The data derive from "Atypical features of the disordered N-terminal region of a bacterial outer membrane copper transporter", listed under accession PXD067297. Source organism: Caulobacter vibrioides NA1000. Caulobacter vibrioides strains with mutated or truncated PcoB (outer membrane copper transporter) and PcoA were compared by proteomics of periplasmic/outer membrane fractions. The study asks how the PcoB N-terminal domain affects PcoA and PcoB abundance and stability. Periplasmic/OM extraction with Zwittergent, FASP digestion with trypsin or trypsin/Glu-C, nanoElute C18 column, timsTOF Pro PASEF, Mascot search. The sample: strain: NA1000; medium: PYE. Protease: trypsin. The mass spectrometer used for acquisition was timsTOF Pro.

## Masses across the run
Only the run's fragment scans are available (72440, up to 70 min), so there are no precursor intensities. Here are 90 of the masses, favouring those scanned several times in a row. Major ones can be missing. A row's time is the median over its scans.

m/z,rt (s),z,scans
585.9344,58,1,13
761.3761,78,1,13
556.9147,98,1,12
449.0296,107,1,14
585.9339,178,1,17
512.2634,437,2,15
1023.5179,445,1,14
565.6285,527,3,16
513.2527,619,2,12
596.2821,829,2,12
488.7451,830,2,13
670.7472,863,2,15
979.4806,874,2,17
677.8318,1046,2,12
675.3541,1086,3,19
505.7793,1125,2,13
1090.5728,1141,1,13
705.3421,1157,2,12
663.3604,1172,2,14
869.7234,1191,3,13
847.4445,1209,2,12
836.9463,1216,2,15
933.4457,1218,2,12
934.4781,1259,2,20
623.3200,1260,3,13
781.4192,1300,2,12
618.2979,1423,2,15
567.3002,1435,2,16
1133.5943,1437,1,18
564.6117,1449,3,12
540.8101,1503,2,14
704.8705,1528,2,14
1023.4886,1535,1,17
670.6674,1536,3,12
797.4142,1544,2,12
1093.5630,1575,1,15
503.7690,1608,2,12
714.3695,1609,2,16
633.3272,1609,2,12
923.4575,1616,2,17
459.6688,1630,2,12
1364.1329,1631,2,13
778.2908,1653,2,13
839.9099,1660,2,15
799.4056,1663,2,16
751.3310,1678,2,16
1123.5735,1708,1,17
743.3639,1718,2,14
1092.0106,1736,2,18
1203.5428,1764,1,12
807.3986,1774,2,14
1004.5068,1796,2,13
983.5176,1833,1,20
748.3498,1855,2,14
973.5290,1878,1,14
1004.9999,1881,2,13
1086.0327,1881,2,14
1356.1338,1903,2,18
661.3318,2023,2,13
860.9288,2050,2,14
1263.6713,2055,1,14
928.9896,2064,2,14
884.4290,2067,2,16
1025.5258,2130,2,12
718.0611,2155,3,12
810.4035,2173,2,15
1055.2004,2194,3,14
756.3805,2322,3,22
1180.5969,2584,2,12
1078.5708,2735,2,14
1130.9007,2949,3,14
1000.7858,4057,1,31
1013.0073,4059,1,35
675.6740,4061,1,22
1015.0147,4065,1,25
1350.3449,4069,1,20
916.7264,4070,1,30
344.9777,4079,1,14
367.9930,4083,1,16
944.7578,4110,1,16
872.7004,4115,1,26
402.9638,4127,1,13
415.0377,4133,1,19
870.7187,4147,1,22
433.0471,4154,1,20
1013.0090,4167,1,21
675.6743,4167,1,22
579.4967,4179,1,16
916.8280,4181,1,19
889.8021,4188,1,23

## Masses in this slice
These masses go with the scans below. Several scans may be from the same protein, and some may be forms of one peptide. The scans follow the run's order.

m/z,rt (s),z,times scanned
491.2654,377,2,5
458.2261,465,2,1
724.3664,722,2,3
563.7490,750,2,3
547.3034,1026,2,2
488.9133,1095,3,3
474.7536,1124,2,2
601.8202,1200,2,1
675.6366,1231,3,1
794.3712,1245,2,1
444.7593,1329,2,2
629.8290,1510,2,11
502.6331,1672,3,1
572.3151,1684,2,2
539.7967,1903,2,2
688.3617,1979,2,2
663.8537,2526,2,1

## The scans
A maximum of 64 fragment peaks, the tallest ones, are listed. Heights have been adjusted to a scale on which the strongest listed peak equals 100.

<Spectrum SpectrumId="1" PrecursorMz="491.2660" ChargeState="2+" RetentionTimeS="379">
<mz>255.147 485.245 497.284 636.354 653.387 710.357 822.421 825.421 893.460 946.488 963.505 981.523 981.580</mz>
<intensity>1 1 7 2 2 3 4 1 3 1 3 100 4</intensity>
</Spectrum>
Fragment ions: y4 (497.284); y5 (653.387); b5 (485.245); b7 (710.357); y2-NH3 (255.147); y5-NH3 (636.354); y7-NH3 (822.421); y8-NH3 (893.460); precursor (981.523)
Likeliest peptide: AAGERPQPR, probability 0.90
Source protein: Stalk cross-band protein StpA (stpA, A0A0H3CCF8)

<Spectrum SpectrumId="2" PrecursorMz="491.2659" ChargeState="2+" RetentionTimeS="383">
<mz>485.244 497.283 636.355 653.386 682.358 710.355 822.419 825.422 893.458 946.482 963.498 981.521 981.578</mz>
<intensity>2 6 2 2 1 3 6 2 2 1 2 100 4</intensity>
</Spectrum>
The same precursor as scan 1 and at about the same time. Recurring here: scan 1's b5, b7, y4 and y5.
Fragment ions: y4 (497.283); y5 (653.386); b5 (485.244); b7 (710.355); y5-NH3 (636.355); y7-NH3 (822.419); y8-NH3 (893.458); a7 (682.358); precursor (981.521)
Likeliest peptide: AAGERPQPR, probability 0.90
Source protein: Stalk cross-band protein StpA (stpA, A0A0H3CCF8)

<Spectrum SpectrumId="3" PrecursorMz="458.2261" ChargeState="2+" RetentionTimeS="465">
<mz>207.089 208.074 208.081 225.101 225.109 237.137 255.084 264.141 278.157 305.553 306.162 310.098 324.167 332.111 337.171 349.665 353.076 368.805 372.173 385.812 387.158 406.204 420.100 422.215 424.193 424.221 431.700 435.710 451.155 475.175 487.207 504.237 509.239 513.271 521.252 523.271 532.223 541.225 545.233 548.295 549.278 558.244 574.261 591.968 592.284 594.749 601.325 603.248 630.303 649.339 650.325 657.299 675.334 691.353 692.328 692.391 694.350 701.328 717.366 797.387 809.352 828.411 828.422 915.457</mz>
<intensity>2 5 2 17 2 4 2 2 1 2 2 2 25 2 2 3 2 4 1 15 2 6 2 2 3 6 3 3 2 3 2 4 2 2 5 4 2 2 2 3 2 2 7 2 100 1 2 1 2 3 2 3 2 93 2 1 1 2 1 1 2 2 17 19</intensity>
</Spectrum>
Fragment ions: y2 (306.162); y4 (521.252); y5 (592.284); y6 (691.353); y7 (828.411); b2 (225.101); b3 (324.167); b5 (509.239); y6-H2O++ (337.171); y7-NH3++ (406.204); b2-H2O (207.089); int. HVAN (422.215)
Likeliest peptide: SHVANTMR, probability 0.99
Source protein: Chromosome-partitioning protein ParB (parB, B8GW30)

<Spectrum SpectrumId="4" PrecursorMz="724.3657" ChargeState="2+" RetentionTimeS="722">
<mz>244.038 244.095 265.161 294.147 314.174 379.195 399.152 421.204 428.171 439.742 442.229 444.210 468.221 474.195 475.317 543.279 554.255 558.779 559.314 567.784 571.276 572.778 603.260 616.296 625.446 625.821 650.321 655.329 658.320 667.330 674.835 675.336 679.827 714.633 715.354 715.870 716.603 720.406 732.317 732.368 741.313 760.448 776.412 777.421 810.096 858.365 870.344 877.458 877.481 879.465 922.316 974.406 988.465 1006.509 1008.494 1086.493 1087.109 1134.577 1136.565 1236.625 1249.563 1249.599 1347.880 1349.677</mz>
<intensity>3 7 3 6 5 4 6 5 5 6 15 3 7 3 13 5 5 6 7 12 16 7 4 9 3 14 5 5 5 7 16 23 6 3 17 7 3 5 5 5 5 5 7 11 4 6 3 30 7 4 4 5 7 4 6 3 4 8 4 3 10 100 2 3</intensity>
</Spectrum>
Fragment ions: y4 (475.317); y7 (776.412); y8 (877.458); y9 (1006.509); y10 (1134.577); y10++ (567.784); y11 (1249.599); y12++ (674.835); b3 (314.174); b4 (442.229); b5 (571.276); b10 (1086.493); y10-H2O++ (558.779); y11-H2O++ (616.296); b5-NH3 (554.255); a5 (543.279); precursor-H2O++ (715.354); int. DQ (244.095); y12++ isotope (675.336)
Likeliest peptide: VVDQETGEDLSKK, probability 0.99
Source protein: Polyribonucleotide nucleotidyltransferase (pnp, B8GWZ0)

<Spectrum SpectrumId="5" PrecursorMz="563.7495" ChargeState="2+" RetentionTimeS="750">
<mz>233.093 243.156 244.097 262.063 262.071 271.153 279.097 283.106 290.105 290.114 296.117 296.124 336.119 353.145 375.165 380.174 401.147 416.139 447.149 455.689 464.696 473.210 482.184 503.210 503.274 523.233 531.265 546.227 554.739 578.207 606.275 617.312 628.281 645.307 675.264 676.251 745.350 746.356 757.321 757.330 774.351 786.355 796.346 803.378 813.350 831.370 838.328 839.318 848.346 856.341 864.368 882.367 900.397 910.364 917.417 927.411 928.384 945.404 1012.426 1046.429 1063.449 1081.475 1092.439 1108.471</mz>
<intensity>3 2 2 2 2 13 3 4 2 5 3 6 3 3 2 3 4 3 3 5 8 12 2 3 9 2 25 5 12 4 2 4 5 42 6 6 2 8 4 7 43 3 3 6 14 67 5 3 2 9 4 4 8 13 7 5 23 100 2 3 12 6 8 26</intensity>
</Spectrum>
Fragment ions: y2 (296.124); y3 (353.145); y4 (482.184); y7 (856.341); b3 (271.153); b5 (531.265); b6 (645.307); b7 (774.351); b8 (831.370); b9 (945.404); b9++ (473.210); y2-NH3 (279.097); y3-NH3 (336.119); y7-H2O (838.328); y7-NH3 (839.318); b6-NH3 (628.281); b7-NH3 (757.330); b8-H2O (813.350); b9-H2O (927.411); b9-NH3 (928.384); b9-NH3++ (464.696); a3 (243.156); a5 (503.274); a6 (617.312); a7 (746.356); a8 (803.378); a9 (917.417); precursor-H2O++ (554.739); int. PYN (375.165)
Likeliest peptide: GGRPYNEGNY, probability 0.99
Source protein: Stalk cross-band protein StpA (stpA, A0A0H3CCF8)

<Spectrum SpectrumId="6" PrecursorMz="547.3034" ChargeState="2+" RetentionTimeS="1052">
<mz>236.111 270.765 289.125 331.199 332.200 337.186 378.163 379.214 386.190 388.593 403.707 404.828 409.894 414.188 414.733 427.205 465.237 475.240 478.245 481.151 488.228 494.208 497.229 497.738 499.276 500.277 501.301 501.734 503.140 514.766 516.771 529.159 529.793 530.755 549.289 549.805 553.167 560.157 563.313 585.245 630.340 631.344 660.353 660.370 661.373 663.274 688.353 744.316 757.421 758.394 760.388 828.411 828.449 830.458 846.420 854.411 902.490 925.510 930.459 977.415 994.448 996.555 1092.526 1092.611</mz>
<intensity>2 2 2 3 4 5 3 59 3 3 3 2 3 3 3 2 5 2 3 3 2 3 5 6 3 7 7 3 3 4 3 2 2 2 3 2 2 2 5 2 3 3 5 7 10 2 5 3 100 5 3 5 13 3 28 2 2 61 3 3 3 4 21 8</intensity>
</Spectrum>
Fragment ions: y5 (563.313); y6 (660.370); y7 (757.421); y7++ (379.214); y8 (828.449); y8++ (414.733); y9 (925.510); y10 (996.555); b4 (337.186)
Likeliest peptide: PAPAPPSVTTR, probability 0.99
Source protein: PerM-family permease (CCNA_00087, A0A0H3C5X4)

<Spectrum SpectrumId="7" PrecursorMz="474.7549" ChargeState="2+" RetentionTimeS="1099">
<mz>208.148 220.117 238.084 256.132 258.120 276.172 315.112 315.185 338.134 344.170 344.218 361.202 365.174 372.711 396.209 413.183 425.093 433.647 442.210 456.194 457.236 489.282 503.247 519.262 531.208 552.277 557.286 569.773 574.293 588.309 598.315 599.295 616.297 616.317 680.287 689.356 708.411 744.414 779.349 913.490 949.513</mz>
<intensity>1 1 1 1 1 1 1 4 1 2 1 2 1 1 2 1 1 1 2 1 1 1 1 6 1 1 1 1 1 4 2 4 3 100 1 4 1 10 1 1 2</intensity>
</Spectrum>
Fragment ions: y2 (361.202); y4 (519.262); y5 (616.317); y6 (744.414); y6++ (372.711); b6 (588.309); y2-NH3 (344.170); y5-H2O (598.315); y5-NH3 (599.295); b3-H2O (315.185); int. FK (276.172); int. PSAW (442.210)
Likeliest peptide: GFKPSAWR, probability 0.98
Source protein: Stalk cross-band protein StpA (stpA, A0A0H3CCF8)

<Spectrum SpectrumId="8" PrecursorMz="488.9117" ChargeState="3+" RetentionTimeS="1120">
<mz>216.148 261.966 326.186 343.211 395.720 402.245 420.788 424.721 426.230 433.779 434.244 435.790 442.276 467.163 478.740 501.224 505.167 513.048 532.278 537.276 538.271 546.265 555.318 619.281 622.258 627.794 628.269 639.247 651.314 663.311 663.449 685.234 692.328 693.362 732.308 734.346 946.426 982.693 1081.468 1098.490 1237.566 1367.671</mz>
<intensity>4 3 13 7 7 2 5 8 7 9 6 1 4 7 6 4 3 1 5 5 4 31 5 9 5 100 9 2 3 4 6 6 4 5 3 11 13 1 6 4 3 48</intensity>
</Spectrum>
Fragment ions: y3 (343.211); y7++ (424.721); y10++ (546.265); y11++ (627.794); y12 (1367.671); b7 (732.308); y3-NH3 (326.186); y8-NH3 (946.426); y11-NH3 (1237.566); y11-NH3++ (619.281)
Likeliest peptide: PIYGADDYRAAPR, probability 0.99
Source protein: Stalk cross-band protein StpA (stpA, A0A0H3CCF8)

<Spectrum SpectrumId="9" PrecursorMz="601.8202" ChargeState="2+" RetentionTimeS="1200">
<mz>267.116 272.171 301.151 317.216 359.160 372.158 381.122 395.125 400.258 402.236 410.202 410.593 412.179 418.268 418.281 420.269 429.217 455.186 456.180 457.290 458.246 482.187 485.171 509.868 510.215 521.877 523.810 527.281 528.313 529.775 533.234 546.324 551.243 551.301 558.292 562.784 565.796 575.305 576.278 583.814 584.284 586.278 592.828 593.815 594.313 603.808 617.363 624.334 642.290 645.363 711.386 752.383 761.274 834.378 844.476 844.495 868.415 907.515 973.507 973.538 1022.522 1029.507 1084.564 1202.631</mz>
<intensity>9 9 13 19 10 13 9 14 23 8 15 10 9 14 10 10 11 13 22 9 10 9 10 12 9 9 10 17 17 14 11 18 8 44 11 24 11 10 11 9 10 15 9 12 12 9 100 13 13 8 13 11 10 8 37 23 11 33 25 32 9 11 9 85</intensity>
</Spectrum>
Fragment ions: y3 (317.216); y4 (418.268); y5 (546.324); y6 (617.363); y8 (844.495); y9 (973.538); y10++ (551.301); b3 (359.160); b5 (586.278); y4-H2O (400.258); y5-H2O (528.313); y10-NH3 (1084.564); b4-H2O (455.186); b4-NH3 (456.180); b8-H2O (868.415); a5 (558.292); precursor-H2O++ (592.828); int. AQT (301.151)
Likeliest peptide: TQENIAQTIGK, probability 0.99
Source protein: Chromosome-partitioning protein ParB (parB, B8GW30)

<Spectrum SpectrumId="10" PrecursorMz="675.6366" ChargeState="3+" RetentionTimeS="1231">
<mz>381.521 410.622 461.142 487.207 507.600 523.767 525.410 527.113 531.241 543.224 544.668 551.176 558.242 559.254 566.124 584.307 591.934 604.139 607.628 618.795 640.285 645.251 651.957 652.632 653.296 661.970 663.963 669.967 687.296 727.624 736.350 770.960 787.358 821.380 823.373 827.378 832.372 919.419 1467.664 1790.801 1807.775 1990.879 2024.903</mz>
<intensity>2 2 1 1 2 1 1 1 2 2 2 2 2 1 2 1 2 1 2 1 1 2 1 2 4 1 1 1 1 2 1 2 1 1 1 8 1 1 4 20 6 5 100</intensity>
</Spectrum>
Fragment ions: y10++ (523.767); y13 (1467.664); y14++ (827.378); y15 (1790.801); y16+++ (651.957); b4 (558.242); b15 (1807.775); precursor-NH3+++ (669.967); precursor (2024.903); int. YHW (487.207)
Likeliest peptide: AYHWYEEAERQGSAEAK, probability 0.90
Source protein: Stalk cross-band protein StpA (stpA, A0A0H3CCF8)

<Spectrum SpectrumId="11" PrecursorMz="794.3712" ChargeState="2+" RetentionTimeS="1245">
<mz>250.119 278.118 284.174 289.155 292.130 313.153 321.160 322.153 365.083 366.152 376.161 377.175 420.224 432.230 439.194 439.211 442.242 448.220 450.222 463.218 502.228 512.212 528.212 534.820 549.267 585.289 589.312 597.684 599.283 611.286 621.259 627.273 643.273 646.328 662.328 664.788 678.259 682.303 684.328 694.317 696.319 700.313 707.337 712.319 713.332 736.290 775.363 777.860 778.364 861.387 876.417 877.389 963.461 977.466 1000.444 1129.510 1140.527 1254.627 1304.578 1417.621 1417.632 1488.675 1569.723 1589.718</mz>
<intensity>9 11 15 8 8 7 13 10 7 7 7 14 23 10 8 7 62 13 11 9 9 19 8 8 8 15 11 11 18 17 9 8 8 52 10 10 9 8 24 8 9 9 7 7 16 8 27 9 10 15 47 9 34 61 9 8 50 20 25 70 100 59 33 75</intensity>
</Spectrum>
Fragment ions: none made
Likeliest peptide: unknown

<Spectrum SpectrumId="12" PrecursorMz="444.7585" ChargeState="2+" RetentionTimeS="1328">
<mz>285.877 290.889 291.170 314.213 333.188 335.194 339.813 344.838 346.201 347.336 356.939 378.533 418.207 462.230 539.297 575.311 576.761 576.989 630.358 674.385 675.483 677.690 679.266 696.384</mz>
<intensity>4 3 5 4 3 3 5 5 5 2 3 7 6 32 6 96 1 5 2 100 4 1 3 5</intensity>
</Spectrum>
Fragment ions: y3 (333.188); y4 (462.230); y5 (575.311); y6 (674.385); b3 (314.213); b7-H2O (696.384)
Likeliest peptide: TLVLETGR, probability 0.98
Source protein: Polyribonucleotide nucleotidyltransferase (pnp, B8GWZ0)

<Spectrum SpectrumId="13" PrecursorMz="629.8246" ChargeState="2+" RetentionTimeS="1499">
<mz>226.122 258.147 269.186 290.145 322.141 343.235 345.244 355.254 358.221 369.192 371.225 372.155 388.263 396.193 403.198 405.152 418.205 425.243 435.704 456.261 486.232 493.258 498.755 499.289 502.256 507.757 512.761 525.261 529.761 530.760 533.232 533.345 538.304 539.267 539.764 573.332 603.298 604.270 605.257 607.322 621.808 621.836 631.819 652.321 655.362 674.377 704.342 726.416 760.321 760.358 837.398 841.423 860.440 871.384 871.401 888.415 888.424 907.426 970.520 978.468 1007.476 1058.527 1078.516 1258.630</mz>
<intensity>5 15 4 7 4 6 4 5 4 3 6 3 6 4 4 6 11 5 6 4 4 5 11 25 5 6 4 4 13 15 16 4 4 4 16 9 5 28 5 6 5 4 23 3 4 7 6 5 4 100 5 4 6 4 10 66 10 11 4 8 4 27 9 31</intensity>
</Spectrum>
Fragment ions: y2 (290.145); y3 (418.205); y4 (533.232); y5 (604.270); y7 (760.358); y8 (888.415); y10 (1058.527); y10++ (529.761); b3 (258.147); b4 (371.225); b5 (499.289); b8 (726.416); y8-NH3 (871.384); y8-H2O++ (435.704); b6-H2O (538.304); a4 (343.235)
Likeliest peptide: SLGLQGVADQDR, probability 0.99
Source protein: Stalk cross-band protein StpA (stpA, A0A0H3CCF8)

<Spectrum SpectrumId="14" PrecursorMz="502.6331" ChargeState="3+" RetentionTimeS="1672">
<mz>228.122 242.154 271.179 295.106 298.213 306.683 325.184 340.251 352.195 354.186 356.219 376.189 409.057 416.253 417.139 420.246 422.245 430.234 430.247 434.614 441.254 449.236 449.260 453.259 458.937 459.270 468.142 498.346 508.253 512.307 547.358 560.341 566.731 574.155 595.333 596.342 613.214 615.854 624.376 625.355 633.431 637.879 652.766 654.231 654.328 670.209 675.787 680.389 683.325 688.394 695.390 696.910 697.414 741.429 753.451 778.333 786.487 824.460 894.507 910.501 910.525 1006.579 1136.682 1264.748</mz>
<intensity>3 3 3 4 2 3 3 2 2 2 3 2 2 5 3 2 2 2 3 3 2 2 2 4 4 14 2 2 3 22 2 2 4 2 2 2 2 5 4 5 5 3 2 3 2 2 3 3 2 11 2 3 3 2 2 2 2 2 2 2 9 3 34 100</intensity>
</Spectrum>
Fragment ions: y5++ (306.683); y6++ (356.219); y7++ (420.246); y8 (910.525); y9++ (512.307); y10 (1136.682); y11 (1264.748); y12++ (696.910); b2 (242.154); y5-NH3 (595.333); y9-NH3 (1006.579); y11-NH3++ (624.376); y12-NH3++ (688.394); b3-H2O (352.195); b10-H2O++ (560.341); precursor++ (753.451); int. LLA (298.213); y12++ isotope (697.414)
Likeliest peptide: LQQLLAQVSRPPR, probability 0.99
Source protein: Stalk cross-band protein StpA (stpA, A0A0H3CCF8)

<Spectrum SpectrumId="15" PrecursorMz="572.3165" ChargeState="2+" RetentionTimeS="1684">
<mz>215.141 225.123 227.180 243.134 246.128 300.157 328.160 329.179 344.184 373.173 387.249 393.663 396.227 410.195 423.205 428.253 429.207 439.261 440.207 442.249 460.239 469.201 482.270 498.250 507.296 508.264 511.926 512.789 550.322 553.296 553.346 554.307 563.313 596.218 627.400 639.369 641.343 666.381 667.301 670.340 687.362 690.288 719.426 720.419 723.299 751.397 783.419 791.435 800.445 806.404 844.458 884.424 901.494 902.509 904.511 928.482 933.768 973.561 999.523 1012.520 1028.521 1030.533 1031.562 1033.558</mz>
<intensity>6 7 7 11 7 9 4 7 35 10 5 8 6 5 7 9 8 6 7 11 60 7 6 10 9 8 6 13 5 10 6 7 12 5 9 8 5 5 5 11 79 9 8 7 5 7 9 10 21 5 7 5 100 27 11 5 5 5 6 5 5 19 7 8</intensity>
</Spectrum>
Fragment ions: y4 (460.239); y6 (687.362); y7 (800.445); y8 (901.494); y9 (1030.533); b2 (243.134); b3 (344.184); y6-NH3 (670.340); y7-NH3 (783.419); y8-H2O++ (442.249); y9-H2O (1012.520); b2-H2O (225.123); b5-H2O (553.296); b6-H2O (666.381); a2 (215.141); precursor-H2O++ (563.313); int. TIN (329.179)
Likeliest peptide: IETINIPTDK, probability 0.99
Source protein: Polyribonucleotide nucleotidyltransferase (pnp, B8GWZ0)

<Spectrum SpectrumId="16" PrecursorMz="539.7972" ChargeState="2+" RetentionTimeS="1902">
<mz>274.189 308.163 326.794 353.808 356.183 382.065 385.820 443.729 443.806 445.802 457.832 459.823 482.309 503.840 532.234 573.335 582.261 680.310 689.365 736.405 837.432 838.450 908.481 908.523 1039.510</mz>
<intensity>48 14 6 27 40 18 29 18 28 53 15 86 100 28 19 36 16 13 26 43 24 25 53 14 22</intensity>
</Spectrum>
Fragment ions: y2 (274.189); y5 (573.335); y6 (736.405); y7 (837.432); y8 (908.481)
Likeliest peptide: GIATYALDVR, probability 0.99
Source protein: Lysophospholipase (CCNA_02165, A0A0H3C8D3)

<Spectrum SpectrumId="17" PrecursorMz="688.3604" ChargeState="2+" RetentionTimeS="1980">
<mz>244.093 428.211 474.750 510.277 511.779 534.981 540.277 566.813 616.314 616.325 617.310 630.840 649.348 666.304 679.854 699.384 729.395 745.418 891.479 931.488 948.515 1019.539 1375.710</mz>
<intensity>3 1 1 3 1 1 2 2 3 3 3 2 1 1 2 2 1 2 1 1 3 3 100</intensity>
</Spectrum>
Fragment ions: y5 (616.325); y7 (891.479); y8 (948.515); y8++ (474.750); y9 (1019.539); y9++ (510.277); y10++ (566.813); y12++ (630.840); b3 (244.093); b5 (428.211); y8-NH3 (931.488); precursor-NH3++ (679.854); precursor (1375.710)
Likeliest peptide: DGALAGFKPSAWR, probability 0.99
Source protein: Stalk cross-band protein StpA (stpA, A0A0H3CCF8)

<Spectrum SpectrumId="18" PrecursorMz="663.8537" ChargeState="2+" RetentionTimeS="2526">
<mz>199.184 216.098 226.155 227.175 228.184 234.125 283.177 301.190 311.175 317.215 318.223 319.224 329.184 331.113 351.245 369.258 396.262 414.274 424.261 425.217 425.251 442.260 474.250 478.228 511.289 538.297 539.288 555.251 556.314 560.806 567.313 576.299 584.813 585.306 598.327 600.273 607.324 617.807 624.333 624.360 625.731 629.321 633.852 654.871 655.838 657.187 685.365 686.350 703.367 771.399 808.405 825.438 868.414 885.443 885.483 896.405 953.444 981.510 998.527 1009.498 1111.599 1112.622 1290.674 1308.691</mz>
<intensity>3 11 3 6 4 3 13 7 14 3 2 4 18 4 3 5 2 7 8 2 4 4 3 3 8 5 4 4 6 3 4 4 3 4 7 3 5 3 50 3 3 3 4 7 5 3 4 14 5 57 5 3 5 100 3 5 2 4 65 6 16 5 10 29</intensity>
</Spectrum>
Fragment ions: y3 (317.215); y5 (567.313); y6 (624.333); y7 (771.399); y8 (885.443); y9 (998.527); y10 (1111.599); b3 (216.098); b4 (329.184); b5 (442.260); b6 (556.314); b7 (703.367); y8-NH3 (868.414); y9-NH3 (981.510); y11-NH3++ (598.327); b4-H2O (311.175); b5-H2O (424.261); b6-H2O (538.297); b6-NH3 (539.288); b7-H2O (685.365); b7-NH3 (686.350); int. LL (227.175)
Likeliest peptide: GGTLLNFGSYGLK, probability 0.99
Source protein: Large ribosomal subunit protein uL16 (rplP, B8H4E1)

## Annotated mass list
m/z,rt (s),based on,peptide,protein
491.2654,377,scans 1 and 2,AAGERPQPR,stpA
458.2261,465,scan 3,SHVANTMR,parB
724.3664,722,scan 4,VVDQETGEDLSKK,pnp
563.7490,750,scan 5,GGRPYNEGNY,stpA
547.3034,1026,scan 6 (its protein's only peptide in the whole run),PAPAPPSVTTR,PerM-family permease (A0A0H3C5X4) (rests on one peptide)
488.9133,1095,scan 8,PIYGADDYRAAPR,stpA
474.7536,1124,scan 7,GFKPSAWR,stpA
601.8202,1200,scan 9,TQENIAQTIGK,parB
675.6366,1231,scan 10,AYHWYEEAERQGSAEAK,stpA
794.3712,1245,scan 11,unlabelled,-
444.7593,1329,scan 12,TLVLETGR,pnp
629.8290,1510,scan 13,SLGLQGVADQDR,stpA
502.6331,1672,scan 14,LQQLLAQVSRPPR,stpA
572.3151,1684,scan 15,IETINIPTDK,pnp
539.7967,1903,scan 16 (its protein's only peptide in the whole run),GIATYALDVR,Lysophospholipase (A0A0H3C8D3) (rests on one peptide)
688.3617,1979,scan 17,DGALAGFKPSAWR,stpA
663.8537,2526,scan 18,GGTLLNFGSYGLK,rplP

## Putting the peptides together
- Scans 1, 2, 5, 7, 8, 10, 13, 14 and 17: 8 peptides of Stalk cross-band protein StpA (stpA, A0A0H3CCF8). These scans cover residues 417-433, 441-452, 461-508 and 524-533 of its 533 residues.
- Scans 3 and 9: 2 peptides of Chromosome-partitioning protein ParB (parB, B8GW30). These scans cover residues 161-171 and 174-181 of its 304 residues.
- Scans 4, 12 and 15: 3 peptides of Polyribonucleotide nucleotidyltransferase (pnp, B8GWZ0). These scans cover residues 15-22, 557-566 and 693-705 of its 712 residues.